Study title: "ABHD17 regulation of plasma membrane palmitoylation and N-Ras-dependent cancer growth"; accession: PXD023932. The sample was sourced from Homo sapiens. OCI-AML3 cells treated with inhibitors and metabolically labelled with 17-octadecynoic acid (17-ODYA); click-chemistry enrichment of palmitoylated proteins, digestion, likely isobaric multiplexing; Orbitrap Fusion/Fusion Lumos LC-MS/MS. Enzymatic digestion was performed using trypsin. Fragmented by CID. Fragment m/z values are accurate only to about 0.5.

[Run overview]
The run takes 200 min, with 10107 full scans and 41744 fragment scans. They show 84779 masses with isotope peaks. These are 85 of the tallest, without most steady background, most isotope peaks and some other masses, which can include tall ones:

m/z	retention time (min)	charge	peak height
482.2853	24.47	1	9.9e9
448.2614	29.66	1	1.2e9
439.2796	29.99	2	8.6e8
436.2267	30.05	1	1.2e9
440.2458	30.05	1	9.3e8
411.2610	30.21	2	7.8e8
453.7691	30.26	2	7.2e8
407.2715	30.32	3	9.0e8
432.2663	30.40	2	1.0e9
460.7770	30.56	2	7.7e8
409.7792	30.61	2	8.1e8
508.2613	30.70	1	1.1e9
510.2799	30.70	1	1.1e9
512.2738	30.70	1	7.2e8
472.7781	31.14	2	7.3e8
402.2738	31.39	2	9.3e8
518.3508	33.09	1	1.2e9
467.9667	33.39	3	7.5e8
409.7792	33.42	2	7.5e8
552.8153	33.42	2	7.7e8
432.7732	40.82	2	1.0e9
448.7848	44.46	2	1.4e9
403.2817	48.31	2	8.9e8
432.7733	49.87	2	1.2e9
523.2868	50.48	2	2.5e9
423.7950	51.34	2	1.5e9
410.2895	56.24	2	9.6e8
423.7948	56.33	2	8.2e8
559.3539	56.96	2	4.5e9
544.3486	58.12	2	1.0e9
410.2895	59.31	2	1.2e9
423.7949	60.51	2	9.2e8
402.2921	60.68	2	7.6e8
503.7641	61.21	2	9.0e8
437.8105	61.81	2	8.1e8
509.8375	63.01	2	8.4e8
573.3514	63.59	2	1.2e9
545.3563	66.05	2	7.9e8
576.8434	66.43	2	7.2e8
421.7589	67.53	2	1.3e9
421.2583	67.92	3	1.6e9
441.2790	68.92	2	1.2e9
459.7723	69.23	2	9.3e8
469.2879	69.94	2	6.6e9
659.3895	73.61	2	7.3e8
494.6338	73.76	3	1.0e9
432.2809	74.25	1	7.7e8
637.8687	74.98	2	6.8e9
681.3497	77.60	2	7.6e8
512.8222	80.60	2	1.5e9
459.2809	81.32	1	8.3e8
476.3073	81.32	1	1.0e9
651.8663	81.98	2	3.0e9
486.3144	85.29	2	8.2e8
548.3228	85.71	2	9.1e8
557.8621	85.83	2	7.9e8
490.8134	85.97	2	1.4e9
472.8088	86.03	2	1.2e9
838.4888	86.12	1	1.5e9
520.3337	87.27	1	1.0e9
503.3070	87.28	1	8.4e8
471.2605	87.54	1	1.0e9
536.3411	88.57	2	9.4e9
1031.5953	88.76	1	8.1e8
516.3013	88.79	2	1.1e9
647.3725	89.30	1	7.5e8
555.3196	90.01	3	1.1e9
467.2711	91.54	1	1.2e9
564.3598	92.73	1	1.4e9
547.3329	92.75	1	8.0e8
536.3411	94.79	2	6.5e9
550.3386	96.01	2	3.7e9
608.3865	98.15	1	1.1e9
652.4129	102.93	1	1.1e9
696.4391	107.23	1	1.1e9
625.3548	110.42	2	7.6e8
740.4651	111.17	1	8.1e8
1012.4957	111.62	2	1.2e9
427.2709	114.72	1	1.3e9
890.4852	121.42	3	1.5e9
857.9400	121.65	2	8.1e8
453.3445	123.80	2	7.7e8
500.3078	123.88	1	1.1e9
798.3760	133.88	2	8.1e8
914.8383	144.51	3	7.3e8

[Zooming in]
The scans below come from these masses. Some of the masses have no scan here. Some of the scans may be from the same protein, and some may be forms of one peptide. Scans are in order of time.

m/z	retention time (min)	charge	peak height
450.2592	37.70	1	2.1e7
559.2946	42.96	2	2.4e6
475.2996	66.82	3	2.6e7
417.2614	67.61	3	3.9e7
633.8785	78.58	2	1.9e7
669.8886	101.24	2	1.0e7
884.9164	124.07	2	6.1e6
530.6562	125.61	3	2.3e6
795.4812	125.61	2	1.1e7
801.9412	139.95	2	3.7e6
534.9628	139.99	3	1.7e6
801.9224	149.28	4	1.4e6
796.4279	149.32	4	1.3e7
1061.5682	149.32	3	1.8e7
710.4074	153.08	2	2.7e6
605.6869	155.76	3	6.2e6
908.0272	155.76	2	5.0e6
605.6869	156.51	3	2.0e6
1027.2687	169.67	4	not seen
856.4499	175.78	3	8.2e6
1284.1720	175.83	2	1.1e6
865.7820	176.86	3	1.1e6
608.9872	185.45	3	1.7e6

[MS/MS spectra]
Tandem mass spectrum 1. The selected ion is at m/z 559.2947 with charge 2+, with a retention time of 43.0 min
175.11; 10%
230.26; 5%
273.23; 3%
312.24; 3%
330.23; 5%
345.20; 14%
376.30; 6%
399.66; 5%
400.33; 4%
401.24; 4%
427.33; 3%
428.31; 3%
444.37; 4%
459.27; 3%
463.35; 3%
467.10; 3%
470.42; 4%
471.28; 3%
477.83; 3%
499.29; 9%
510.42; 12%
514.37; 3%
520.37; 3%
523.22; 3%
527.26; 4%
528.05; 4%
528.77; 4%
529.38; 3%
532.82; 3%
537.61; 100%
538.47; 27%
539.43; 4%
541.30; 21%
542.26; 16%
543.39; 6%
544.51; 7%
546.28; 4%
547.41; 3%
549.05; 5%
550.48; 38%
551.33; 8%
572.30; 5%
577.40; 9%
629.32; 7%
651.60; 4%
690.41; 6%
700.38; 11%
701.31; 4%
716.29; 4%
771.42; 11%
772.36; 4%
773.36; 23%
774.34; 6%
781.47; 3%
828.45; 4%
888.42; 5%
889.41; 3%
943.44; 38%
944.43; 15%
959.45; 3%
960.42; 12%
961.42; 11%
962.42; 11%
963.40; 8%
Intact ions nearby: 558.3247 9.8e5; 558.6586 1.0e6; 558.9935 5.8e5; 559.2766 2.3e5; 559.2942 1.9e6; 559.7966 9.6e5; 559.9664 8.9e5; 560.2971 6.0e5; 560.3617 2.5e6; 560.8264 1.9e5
Proposed peptides:
  [TMT6plex]-DGGLGAAGDR | 99%
Ion assignments: 175.11 [y1] | 345.20 [b1] | 401.24 [y4-NH3] | 459.27 [b3] | 546.28 [y6] | 550.48 [prec-H2O++] | 572.30 [b4] | 629.32 [b5] | 700.38 [b6] | 701.31 [b6 isotope] | 716.29 [y8] | 771.42 [b7] | 772.36 [b7 isotope] | 773.36 [y9] | 774.34 [y9 isotope] | 828.45 [b8] | 943.44 [b9] | 944.43 [b9 isotope]

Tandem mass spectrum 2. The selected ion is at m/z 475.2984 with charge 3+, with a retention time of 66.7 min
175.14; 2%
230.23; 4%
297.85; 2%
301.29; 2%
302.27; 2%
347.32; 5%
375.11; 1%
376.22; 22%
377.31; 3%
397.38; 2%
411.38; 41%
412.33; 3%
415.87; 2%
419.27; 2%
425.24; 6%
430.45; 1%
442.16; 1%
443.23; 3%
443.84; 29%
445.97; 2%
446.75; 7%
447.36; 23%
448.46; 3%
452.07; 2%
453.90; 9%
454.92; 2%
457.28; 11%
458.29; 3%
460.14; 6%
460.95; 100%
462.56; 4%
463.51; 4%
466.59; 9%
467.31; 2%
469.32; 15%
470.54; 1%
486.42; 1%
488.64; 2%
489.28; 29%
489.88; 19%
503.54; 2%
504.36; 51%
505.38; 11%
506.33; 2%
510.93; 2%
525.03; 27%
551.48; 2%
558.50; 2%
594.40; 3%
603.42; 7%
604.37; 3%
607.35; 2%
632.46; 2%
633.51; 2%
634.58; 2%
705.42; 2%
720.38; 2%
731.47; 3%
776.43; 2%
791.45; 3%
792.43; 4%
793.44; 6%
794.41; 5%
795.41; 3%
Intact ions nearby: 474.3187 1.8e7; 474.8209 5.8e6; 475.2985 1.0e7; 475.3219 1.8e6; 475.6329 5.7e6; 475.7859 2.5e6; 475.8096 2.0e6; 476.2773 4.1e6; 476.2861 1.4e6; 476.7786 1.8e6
Proposed peptides:
  [TMT6plex]-GHAVVGAVGAK[TMT6plex] | 99%
Ion assignments: 347.32 [b5++] | 376.22 [y1] | 377.31 [y1 isotope] | 411.38 [b7++] | 415.87 [y7++] | 447.36 [y2] | 448.46 [y2 isotope] | 460.95 [b8++] | 469.32 [prec-H2O+++] | 489.28 [b9++] | 504.36 [y3] | 505.38 [y3 isotope] | 525.03 [b10++] | 594.40 [b4] | 603.42 [y4] | 604.37 [y4 isotope] | 731.47 [y6]

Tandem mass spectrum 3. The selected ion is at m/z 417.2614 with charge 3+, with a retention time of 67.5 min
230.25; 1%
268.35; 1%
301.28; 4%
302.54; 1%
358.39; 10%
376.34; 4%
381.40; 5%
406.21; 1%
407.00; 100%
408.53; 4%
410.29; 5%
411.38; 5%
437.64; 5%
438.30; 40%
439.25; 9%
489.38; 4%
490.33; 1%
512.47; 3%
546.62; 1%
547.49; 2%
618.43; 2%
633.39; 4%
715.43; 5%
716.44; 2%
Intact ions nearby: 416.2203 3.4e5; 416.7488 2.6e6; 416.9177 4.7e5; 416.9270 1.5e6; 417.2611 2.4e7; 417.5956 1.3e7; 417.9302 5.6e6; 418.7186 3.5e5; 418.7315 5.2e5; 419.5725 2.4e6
Proposed peptides:
  [TMT6plex]-AHPPELK[TMT6plex] | 99%
Ion assignments: 301.28 [b1] | 358.39 [y4++] | 376.34 [y1] | 381.40 [b5++] | 407.00 [y5++] | 410.29 [a2] | 411.38 [prec-H2O+++] | 437.64 [b6++] | 438.30 [b2] | 439.25 [b2 isotope] | 489.38 [y2] | 490.33 [y2 isotope] | 618.43 [y3] | 715.43 [y4] | 716.44 [y4 isotope]

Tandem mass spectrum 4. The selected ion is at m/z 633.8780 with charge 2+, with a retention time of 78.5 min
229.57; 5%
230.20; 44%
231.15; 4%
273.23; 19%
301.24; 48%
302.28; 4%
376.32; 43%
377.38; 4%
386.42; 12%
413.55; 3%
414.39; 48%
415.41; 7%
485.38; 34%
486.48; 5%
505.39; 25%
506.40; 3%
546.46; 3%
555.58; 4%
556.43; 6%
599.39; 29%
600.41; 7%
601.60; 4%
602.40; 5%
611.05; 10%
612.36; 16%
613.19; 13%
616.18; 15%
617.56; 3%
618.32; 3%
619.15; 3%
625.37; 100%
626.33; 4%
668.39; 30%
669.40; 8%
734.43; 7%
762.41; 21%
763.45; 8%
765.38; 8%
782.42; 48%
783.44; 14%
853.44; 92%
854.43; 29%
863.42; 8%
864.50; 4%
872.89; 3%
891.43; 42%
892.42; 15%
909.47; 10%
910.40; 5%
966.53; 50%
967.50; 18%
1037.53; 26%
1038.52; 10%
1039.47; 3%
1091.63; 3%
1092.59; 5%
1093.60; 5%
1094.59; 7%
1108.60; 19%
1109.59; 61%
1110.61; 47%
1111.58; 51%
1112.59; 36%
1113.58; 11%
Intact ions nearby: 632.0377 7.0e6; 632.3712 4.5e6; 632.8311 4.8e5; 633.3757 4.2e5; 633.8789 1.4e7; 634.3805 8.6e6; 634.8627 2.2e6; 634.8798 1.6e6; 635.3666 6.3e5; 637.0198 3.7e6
Proposed peptides:
  [TMT6plex]-AIANYEK[TMT6plex] | 99%
Ion assignments: 273.23 [a1] | 301.24 [b1] | 376.32 [y1] | 377.38 [y1 isotope] | 386.42 [a2] | 414.39 [b2] | 415.41 [b2 isotope] | 485.38 [b3] | 486.48 [b3 isotope] | 505.39 [y2] | 506.40 [y2 isotope] | 599.39 [b4] | 600.41 [b4 isotope] | 625.37 [prec-H2O++] | 668.39 [y3] | 669.40 [y3 isotope] | 734.43 [a5] | 762.41 [b5] | 763.45 [b5 isotope] | 765.38 [y4-NH3] | 782.42 [y4] | 783.44 [y4 isotope] | 853.44 [y5] | 854.43 [y5 isotope] | 891.43 [b6] | 892.42 [b6 isotope] | 966.53 [y6] | 967.50 [y6 isotope]

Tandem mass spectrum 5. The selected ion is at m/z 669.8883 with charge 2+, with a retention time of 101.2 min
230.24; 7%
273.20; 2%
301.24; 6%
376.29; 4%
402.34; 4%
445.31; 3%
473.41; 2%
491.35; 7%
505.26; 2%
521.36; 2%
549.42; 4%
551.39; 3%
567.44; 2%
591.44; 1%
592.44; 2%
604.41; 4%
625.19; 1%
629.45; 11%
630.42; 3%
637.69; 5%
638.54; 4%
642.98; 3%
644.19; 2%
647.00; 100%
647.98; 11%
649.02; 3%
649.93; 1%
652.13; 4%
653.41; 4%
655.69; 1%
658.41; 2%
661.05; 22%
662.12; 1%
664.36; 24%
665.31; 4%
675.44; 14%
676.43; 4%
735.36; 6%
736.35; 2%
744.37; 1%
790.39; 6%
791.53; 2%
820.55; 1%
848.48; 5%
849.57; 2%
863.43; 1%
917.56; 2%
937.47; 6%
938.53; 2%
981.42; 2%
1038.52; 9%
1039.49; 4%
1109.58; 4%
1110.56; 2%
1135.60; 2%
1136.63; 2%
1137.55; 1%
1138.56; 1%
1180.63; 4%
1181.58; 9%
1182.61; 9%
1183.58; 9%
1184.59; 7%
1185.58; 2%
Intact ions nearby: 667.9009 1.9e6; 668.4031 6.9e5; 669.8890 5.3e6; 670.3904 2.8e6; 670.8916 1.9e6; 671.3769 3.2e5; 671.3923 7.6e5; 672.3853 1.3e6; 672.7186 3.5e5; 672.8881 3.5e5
Proposed peptides:
  [TMT6plex]-ATFDAIS[Formyl]K[TMT6plex] | 90%
Ion assignments: 301.24 [b1] | 376.29 [y1] | 402.34 [b2] | 491.35 [y2] | 521.36 [a3] | 549.42 [b3] | 604.41 [y3] | 661.05 [prec-H2O++] | 664.36 [b4] | 665.31 [b4 isotope] | 675.44 [y4] | 676.43 [y4 isotope] | 735.36 [b5] | 736.35 [b5 isotope] | 790.39 [y5] | 791.53 [y5 isotope] | 848.48 [b6] | 849.57 [b6 isotope] | 937.47 [y6] | 938.53 [y6 isotope] | 1038.52 [y7] | 1039.49 [y7 isotope]

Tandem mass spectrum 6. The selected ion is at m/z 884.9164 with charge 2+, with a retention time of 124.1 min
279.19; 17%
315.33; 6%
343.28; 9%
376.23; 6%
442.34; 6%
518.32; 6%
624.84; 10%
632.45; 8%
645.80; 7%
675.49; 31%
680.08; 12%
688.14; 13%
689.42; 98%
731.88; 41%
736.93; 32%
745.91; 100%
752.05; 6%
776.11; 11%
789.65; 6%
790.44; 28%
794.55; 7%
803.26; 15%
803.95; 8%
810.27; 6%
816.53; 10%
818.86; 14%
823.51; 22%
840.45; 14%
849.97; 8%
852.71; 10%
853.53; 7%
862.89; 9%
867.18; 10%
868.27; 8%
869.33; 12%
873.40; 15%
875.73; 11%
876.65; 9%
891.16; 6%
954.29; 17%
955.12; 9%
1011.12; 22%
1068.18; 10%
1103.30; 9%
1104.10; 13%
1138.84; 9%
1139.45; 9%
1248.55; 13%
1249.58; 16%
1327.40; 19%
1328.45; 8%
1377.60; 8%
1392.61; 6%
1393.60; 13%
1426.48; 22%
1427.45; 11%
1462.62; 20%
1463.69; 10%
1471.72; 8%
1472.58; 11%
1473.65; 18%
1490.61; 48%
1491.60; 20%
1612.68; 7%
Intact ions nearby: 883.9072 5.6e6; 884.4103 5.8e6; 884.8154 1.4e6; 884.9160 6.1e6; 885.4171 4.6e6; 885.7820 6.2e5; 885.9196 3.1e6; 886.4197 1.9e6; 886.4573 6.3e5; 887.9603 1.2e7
Proposed peptides: unidentified

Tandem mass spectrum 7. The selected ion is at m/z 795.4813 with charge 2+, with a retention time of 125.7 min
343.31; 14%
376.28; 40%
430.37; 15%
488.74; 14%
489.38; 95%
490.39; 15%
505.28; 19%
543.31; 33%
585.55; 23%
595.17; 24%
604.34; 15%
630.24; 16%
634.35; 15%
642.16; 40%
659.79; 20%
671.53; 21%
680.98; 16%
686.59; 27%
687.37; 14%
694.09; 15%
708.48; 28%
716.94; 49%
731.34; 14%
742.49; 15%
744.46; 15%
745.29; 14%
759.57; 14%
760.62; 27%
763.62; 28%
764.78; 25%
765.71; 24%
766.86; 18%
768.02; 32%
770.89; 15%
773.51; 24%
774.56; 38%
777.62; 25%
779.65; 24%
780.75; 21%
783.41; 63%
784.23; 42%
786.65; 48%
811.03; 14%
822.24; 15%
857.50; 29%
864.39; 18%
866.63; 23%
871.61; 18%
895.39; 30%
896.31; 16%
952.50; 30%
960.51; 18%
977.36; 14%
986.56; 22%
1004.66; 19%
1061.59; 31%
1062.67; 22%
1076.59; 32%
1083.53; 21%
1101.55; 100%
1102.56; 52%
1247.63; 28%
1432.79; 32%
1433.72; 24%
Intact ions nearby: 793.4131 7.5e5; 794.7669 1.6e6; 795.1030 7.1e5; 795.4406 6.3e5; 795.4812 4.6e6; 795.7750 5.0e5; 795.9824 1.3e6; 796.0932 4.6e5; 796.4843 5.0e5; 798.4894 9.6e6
Proposed peptides:
  [TMT6plex]-LSVTNLEDLK[TMT6plex] | 99%
Ion assignments: 343.31 [b1] | 376.28 [y1] | 430.37 [b2] | 489.38 [y2] | 490.39 [y2 isotope] | 604.34 [y3] | 630.24 [b4] | 744.46 [b5] | 786.65 [prec-H2O++] | 857.50 [b6] | 960.51 [y6] | 986.56 [b7] | 1061.59 [y7] | 1062.67 [y7 isotope] | 1083.53 [b8-H2O] | 1101.55 [b8] | 1102.56 [b8 isotope] | 1247.63 [y9]

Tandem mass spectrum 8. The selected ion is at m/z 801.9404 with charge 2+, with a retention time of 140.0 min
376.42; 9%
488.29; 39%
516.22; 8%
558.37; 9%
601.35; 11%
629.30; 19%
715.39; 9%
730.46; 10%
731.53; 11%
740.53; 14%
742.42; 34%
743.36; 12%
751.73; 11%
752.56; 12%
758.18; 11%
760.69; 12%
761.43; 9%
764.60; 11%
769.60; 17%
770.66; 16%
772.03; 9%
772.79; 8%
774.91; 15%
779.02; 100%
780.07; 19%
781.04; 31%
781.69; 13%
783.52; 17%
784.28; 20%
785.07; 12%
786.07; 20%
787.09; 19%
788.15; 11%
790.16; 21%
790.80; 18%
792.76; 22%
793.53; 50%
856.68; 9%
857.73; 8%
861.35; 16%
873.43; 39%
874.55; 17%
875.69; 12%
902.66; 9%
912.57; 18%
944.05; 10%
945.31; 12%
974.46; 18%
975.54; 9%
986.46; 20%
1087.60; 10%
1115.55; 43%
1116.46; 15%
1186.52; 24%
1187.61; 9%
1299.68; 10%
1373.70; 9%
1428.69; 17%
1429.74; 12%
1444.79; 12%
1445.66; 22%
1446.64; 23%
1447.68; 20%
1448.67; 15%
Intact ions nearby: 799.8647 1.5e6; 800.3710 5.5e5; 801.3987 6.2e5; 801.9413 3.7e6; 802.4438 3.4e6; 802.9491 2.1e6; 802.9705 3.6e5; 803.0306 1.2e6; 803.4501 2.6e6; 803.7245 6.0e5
Proposed peptides:
  [TMT6plex]-GNS[Formyl]IIMLEALER | 85%
Ion assignments: 488.29 [y4 or a3] | 516.22 [b3] | 601.35 [a4] | 629.30 [b4] | 730.46 [y6] | 742.42 [b5] | 743.36 [b5 isotope] | 792.76 [prec-H2O++] | 861.35 [y7] | 873.43 [b6] | 874.55 [b6 isotope] | 974.46 [y8] | 975.54 [y8 isotope] | 986.46 [b7] | 1087.60 [y9] | 1115.55 [b8] | 1116.46 [b8 isotope] | 1186.52 [b9] | 1187.61 [b9 isotope] | 1299.68 [b10] | 1428.69 [b11] | 1429.74 [b11 isotope]

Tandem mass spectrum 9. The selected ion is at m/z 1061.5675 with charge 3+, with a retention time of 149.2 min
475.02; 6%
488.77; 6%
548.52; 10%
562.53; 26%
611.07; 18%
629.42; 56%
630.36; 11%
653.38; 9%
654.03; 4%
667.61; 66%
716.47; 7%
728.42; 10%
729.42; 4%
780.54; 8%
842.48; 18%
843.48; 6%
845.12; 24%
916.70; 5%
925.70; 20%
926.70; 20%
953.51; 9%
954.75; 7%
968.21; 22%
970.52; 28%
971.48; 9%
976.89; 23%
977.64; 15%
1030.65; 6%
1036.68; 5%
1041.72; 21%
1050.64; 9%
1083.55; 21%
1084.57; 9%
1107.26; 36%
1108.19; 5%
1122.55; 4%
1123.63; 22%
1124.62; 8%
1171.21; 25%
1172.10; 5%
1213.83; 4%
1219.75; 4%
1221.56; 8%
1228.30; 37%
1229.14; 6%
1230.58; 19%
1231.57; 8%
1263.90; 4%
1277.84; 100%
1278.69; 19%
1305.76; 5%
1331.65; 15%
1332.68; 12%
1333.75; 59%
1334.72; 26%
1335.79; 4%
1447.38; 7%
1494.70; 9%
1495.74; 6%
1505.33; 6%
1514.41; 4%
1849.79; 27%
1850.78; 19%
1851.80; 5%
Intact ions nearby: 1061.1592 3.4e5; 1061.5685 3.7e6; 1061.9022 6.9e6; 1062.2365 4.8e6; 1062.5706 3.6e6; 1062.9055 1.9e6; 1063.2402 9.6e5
Proposed peptides:
  [TMT6plex]-EK[TMT6plex]PYFPIPEEYTFIQNVPLEDR | 99%
Ion assignments: 488.77 [b4++] | 562.53 [b5++] | 611.07 [b6++] | 629.42 [y5] | 630.36 [y5 isotope] | 667.61 [b7++] | 716.47 [b2] | 728.42 [y6] | 729.42 [y6 isotope] | 780.54 [b9++] | 842.48 [y7] | 843.48 [y7 isotope] | 845.12 [b10++] | 925.70 [y15++] | 953.51 [y8-NH3] | 968.21 [b12-H2O++] | 970.52 [y8] | 971.48 [y8 isotope] | 976.89 [b12++] | 1030.65 [y17++] | 1041.72 [b13-H2O++] | 1050.64 [b13++] | 1083.55 [y9] | 1084.57 [y9 isotope] | 1107.26 [b14++] | 1123.63 [b5] | 1124.62 [b5 isotope] | 1171.21 [b15++] | 1228.30 [b16++] | 1230.58 [y10] | 1231.57 [y10 isotope] | 1277.84 [b17++] | 1305.76 [a7] | 1331.65 [y11] | 1332.68 [y11 isotope] | 1333.75 [b7] | 1334.72 [b7 isotope] | 1447.38 [b20++] | 1494.70 [y12] | 1849.79 [y15] | 1850.78 [y15 isotope]

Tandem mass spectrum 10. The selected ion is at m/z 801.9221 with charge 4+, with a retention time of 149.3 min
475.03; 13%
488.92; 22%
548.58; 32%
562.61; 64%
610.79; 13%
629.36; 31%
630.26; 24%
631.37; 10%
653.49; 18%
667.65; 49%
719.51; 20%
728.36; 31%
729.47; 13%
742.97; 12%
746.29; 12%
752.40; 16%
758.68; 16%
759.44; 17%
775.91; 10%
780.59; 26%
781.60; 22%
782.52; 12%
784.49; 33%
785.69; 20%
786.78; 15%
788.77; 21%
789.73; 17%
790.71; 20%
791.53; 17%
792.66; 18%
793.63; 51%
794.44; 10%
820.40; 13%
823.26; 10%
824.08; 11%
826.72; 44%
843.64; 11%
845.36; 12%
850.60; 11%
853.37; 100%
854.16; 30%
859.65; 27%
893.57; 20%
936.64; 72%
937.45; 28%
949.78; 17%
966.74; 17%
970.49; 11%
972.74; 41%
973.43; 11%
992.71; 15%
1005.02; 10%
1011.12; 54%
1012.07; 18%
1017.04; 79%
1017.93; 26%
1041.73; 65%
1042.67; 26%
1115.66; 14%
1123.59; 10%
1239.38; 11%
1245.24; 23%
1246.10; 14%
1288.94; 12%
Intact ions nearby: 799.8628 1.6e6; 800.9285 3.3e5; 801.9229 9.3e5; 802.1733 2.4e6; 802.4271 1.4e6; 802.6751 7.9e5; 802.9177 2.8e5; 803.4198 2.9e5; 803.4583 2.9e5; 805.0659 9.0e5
Proposed peptides: unknown

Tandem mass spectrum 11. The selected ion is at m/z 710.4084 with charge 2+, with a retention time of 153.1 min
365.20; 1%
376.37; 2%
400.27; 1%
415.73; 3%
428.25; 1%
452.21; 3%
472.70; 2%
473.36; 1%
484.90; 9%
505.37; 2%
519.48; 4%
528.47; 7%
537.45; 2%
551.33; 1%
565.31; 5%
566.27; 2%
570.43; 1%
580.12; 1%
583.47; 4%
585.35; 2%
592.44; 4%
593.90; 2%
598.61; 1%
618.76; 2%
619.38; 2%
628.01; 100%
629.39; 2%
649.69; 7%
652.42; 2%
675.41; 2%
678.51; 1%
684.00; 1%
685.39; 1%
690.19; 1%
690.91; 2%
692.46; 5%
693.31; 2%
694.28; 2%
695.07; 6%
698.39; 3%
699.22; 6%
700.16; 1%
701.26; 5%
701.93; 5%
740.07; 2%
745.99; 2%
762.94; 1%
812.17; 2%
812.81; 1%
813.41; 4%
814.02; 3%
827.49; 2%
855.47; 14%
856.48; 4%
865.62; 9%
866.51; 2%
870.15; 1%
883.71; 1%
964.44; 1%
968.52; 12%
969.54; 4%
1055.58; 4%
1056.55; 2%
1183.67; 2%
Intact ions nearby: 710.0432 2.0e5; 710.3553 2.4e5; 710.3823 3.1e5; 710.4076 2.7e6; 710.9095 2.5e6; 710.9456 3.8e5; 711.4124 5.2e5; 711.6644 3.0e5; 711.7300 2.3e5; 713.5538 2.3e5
Proposed peptides:
  [TMT6plex]-LINDGILSQAF | 90%
Ion assignments: 452.21 [y4] | 565.31 [y5] | 566.27 [y5 isotope] | 855.47 [b6] | 856.48 [b6 isotope] | 968.52 [b7] | 969.54 [b7 isotope] | 1055.58 [b8] | 1056.55 [b8 isotope]

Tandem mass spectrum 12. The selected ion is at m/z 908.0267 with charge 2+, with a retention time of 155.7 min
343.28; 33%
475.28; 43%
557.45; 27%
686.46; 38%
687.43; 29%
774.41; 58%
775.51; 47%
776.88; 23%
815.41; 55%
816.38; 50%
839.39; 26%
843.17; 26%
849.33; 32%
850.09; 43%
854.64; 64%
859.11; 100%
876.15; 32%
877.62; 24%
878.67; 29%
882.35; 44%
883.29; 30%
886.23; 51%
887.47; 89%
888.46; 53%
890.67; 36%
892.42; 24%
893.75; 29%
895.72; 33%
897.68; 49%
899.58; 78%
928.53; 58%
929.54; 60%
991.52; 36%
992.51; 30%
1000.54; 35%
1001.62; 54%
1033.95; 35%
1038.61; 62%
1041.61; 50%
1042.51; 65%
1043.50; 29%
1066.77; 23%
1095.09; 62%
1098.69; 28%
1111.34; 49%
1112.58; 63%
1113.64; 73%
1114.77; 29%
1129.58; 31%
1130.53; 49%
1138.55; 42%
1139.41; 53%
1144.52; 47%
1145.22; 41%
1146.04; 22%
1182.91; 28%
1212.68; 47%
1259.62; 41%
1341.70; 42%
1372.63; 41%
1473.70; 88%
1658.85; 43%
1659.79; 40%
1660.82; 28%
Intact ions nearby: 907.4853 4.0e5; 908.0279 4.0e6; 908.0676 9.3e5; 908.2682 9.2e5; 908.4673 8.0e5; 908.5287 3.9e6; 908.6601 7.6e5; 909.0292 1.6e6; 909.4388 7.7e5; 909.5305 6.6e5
Proposed peptides:
  [TMT6plex]-LTLEELLAVEAGATR | 99%
Ion assignments: 343.28 [b1] | 475.28 [y5] | 557.45 [b3] | 686.46 [b4 or y13++] | 774.41 [y8] | 815.41 [b5] | 887.47 [y9] | 888.46 [y9 isotope] | 928.53 [b6] | 1000.54 [y10] | 1041.61 [b7] | 1112.58 [b8] | 1129.58 [y11]

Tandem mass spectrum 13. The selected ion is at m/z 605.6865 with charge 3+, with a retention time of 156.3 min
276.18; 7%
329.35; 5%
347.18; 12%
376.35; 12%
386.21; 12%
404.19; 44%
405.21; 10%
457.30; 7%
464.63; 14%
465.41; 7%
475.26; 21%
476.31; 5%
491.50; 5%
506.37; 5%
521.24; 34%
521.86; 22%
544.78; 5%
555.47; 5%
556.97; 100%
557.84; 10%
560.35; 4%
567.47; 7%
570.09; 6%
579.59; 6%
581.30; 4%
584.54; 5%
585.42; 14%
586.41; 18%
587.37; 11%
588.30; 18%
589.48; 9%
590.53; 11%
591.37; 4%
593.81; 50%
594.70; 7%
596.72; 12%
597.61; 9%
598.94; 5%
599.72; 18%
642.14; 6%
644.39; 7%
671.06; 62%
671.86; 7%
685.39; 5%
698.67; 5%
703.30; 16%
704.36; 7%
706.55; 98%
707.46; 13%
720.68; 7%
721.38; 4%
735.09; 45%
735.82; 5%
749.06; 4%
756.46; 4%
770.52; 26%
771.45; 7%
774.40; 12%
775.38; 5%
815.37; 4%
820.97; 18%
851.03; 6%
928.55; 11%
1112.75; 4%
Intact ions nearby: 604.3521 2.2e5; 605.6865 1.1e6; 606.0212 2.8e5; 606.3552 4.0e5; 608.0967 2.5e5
The same neutral mass as scan 12, in a different charge state. Shared peaks include that scan's b5, b6, b8, y5 and y8.
Proposed peptides:
  [TMT6plex]-LTLEELLAVEAGATR | 99%
Ion assignments: 276.18 [y2] | 347.18 [y3] | 386.21 [y4-H2O] | 404.19 [y4] | 405.21 [y4 isotope] | 457.30 [y5-H2O] | 475.26 [y5] | 476.31 [y5 isotope] | 521.24 [b7++] | 556.97 [b8++] | 599.72 [prec-H2O+++] | 671.06 [b10++] | 703.30 [y7] | 704.36 [y7 isotope] | 706.55 [b11++] | 735.09 [b12++] | 770.52 [b13++] | 774.40 [y8] | 775.38 [y8 isotope] | 815.37 [b5] | 820.97 [b14++] | 928.55 [b6] | 1112.75 [b8]

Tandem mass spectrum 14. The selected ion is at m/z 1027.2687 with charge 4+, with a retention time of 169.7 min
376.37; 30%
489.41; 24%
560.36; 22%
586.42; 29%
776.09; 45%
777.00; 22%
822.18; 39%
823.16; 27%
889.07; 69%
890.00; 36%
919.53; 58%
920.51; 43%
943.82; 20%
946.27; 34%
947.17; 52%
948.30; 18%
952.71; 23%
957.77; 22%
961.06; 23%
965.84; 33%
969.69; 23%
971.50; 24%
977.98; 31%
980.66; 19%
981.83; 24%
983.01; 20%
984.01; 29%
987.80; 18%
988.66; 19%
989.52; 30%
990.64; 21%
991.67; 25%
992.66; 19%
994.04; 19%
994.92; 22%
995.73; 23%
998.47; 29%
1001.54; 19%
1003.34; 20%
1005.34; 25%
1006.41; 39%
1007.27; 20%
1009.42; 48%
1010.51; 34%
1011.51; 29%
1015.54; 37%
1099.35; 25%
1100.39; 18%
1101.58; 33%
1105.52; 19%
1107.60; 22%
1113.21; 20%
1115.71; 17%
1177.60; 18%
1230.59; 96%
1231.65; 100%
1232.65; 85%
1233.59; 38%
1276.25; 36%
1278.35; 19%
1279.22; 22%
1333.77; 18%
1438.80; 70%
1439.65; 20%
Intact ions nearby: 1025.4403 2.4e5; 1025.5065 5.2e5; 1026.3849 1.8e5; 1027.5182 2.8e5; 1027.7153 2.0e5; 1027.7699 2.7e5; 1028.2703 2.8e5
Proposed peptides:
  [TMT6plex]-GWIPASFLEPLDSPDETEDPEPNYAGEPYVAIK[TMT6plex] as its M+1 isotope | 90%
Ion assignments: 376.37 [y1] | 489.41 [y2] | 560.36 [y3] | 586.42 [b3] | 776.09 [y12++] | 889.07 [y14++] | 919.53 [y6] | 920.51 [y6 isotope] | 1101.58 [b8] | 1105.52 [y8] | 1107.60 [b18++] | 1230.59 [b9] | 1278.35 [b21++]

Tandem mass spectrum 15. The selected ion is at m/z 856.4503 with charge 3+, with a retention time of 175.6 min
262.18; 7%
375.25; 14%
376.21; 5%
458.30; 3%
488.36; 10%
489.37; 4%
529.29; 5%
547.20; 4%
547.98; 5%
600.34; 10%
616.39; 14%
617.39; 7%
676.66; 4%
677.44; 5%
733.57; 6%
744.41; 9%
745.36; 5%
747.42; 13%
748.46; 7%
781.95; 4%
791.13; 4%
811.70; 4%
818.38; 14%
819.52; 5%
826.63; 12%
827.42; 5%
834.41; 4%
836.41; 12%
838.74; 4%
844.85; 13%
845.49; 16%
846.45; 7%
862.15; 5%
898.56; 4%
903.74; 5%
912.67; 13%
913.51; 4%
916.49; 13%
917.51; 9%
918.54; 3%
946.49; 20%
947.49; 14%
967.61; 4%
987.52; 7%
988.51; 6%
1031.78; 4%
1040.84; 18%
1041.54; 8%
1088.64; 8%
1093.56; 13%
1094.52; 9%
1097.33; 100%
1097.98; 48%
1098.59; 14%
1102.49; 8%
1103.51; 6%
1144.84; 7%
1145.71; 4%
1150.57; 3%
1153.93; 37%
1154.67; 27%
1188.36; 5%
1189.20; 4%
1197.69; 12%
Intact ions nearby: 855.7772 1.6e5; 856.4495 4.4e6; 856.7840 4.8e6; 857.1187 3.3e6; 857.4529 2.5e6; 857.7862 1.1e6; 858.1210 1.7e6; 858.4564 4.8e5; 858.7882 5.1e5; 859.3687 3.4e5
Proposed peptides:
  [TMT6plex]-EVAAFAQFGSDLDAATQQLLSR | 99%
Ion assignments: 262.18 [y2] | 375.25 [y3] | 376.21 [y3 isotope] | 458.30 [b2] | 488.36 [y4] | 489.37 [y4 isotope] | 529.29 [b3] | 600.34 [b4] | 616.39 [y5] | 617.39 [y5 isotope] | 744.41 [y6] | 745.36 [y6 isotope] | 747.42 [b5] | 748.46 [b5 isotope] | 781.95 [b13-H2O++] | 818.38 [b6] | 819.52 [b6 isotope] | 826.63 [b14++] | 845.49 [y7] | 846.45 [y7 isotope] | 898.56 [y8-H2O] | 912.67 [b16++] | 916.49 [y8] | 917.51 [y8 isotope] | 946.49 [b7] | 947.49 [b7 isotope] | 987.52 [y9] | 1040.84 [b18++] | 1093.56 [b8] | 1094.52 [b8 isotope] | 1097.33 [b19++] | 1102.49 [y10] | 1103.51 [y10 isotope] | 1150.57 [b9] | 1153.93 [b20++]

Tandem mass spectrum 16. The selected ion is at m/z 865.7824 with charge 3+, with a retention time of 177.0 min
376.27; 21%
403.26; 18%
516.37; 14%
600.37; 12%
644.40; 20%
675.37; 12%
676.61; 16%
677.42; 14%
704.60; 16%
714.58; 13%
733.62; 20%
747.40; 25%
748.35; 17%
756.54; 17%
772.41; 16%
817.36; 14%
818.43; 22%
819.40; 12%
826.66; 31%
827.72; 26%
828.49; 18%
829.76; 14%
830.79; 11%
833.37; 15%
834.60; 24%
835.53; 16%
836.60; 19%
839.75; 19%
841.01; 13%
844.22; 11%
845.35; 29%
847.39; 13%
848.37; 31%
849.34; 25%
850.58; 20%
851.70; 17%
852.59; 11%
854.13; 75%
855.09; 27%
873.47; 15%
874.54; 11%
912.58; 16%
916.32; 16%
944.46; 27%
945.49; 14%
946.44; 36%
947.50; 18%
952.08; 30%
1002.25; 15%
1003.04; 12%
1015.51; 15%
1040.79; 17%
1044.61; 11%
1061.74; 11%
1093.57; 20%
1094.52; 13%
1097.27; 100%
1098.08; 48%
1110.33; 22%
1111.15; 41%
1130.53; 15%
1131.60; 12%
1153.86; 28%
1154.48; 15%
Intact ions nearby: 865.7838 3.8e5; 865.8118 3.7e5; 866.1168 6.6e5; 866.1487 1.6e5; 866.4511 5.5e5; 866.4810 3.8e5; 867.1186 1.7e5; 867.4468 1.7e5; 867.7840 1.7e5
Against scan 15, the neutral mass is about 28.00 Da heavier. The peaks in common include that scan's b6, b7, b8, b14++, b16++, b18++, b19++ and b20++. Moved by the same mass: scan 15's y3 to 403.26, y4 to 516.37, y5 to 644.40, y6 to 772.41, y7 to 873.47.
Proposed peptides:
  [TMT6plex]-EVAAFAQFGSDLDAATQQLLS[Formyl]R | 85%
Ion assignments: 403.26 [y3] | 516.37 [y4] | 600.37 [b4] | 644.40 [y5] | 733.62 [b12++] | 747.40 [b5] | 772.41 [y6] | 818.43 [b6] | 819.40 [b6 isotope] | 826.66 [b14++] | 873.47 [y7] | 874.54 [y7 isotope] | 912.58 [b16++] | 944.46 [y8] | 945.49 [y8 isotope] | 946.44 [b7] | 947.50 [b7 isotope] | 1015.51 [y9] | 1040.79 [b18++] | 1093.57 [b8] | 1094.52 [b8 isotope] | 1097.27 [b19++] | 1130.53 [y10] | 1131.60 [y10 isotope] | 1153.86 [b20++]

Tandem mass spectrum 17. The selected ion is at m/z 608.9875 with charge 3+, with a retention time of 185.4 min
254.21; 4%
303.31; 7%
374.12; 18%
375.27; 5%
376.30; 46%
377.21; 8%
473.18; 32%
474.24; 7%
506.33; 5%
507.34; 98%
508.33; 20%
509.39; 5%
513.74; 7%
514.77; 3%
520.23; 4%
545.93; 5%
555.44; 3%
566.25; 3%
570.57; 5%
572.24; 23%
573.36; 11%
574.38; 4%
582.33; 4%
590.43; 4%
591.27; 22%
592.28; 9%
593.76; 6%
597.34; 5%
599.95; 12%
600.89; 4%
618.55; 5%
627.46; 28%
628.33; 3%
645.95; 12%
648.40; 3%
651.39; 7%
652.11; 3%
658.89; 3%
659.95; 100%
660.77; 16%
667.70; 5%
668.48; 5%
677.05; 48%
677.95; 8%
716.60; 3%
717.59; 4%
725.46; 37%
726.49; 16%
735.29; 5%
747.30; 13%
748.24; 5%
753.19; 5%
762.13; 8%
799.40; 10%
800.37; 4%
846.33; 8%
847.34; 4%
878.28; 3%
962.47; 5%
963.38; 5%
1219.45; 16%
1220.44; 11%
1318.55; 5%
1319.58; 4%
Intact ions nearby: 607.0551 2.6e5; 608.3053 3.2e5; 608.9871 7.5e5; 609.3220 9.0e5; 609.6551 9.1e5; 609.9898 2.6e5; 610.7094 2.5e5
Proposed peptides:
  [Acetyl]-MEAVVNLYQEVMK[TMT6plex] | 99%
Ion assignments: 254.21 [y2++] | 374.12 [b3] | 375.27 [b3 isotope] | 376.30 [y1] | 377.21 [y1 isotope] | 473.18 [b4] | 474.24 [b4 isotope] | 507.34 [y2] | 508.33 [y2 isotope] | 513.74 [y6++] | 545.93 [b9++] | 572.24 [b5] | 573.36 [b5 isotope] | 627.46 [y8++] | 659.95 [b11++] | 677.05 [y9++] | 725.46 [b12++] | 735.29 [y4] | 762.13 [y11++] | 799.40 [b7] | 800.37 [b7 isotope] | 962.47 [b8] | 1219.45 [b10] | 1220.44 [b10 isotope] | 1318.55 [b11] | 1319.58 [b11 isotope]

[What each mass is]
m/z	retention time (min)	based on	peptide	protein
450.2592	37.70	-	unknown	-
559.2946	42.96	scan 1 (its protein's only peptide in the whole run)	[TMT6plex]-DGGLGAAGDR	DOK3 (rests on one peptide)
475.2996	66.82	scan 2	[TMT6plex]-GHAVVGAVGAK[TMT6plex]	ITGAL
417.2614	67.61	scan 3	[TMT6plex]-AHPPELK[TMT6plex]	SNRPGP15 (or a close relative)
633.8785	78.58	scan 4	[TMT6plex]-AIANYEK[TMT6plex]	NCF1B (or a close relative)
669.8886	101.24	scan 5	[TMT6plex]-ATFDAIS[Formyl]K[TMT6plex]	RPS2
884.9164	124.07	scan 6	unknown	-
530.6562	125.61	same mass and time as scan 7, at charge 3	[TMT6plex]-LSVTNLEDLK[TMT6plex]	DAGLB
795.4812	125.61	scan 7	[TMT6plex]-LSVTNLEDLK[TMT6plex]	DAGLB
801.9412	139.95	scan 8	[TMT6plex]-GNS[Formyl]IIMLEALER	SNRPGP15 (or a close relative)
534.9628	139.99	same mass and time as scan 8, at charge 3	[TMT6plex]-GNS[Formyl]IIMLEALER	SNRPGP15 (or a close relative)
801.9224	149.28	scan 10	unknown	-
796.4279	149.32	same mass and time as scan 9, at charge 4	[TMT6plex]-EK[TMT6plex]PYFPIPEEYTFIQNVPLEDR	HNRNPU
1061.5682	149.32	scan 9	[TMT6plex]-EK[TMT6plex]PYFPIPEEYTFIQNVPLEDR	HNRNPU
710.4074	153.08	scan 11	[TMT6plex]-LINDGILSQAF	DAGLB
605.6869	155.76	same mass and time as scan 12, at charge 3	[TMT6plex]-LTLEELLAVEAGATR	NUDT16
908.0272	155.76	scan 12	[TMT6plex]-LTLEELLAVEAGATR	NUDT16
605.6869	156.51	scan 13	[TMT6plex]-LTLEELLAVEAGATR	NUDT16
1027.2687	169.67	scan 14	[TMT6plex]-GWIPASFLEPLDSPDETEDPEPNYAGEPYVAIK[TMT6plex] as its M+1 isotope	NCF1B (or a close relative)
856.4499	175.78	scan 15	[TMT6plex]-EVAAFAQFGSDLDAATQQLLSR	ATP5F1A
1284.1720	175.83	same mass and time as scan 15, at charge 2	[TMT6plex]-EVAAFAQFGSDLDAATQQLLSR	ATP5F1A
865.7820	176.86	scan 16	[TMT6plex]-EVAAFAQFGSDLDAATQQLLS[Formyl]R	ATP5F1A
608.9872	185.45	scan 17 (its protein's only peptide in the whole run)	[Acetyl]-MEAVVNLYQEVMK[TMT6plex]	ELOVL1 (rests on one peptide)

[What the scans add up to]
- Scans 3 and 8: 2 peptides of Putative small nuclear ribonucleoprotein G-like protein 15 (SNRPGP15, A8MWD9). These scans cover residues 4-10 and 64-75 of its 76 residues. Each could also come from a close relative.
- Scans 4 and 14: 2 peptides of Putative neutrophil cytosol factor 1B (NCF1B, A6NI72). These scans cover residues 164-170 and 204-236 of its 391 residues. Each could also come from a close relative.
- Scans 7 and 11: 2 peptides of Diacylglycerol lipase-beta (DAGLB, Q8NCG7). These scans cover residues 419-429 and 500-509 of its 672 residues.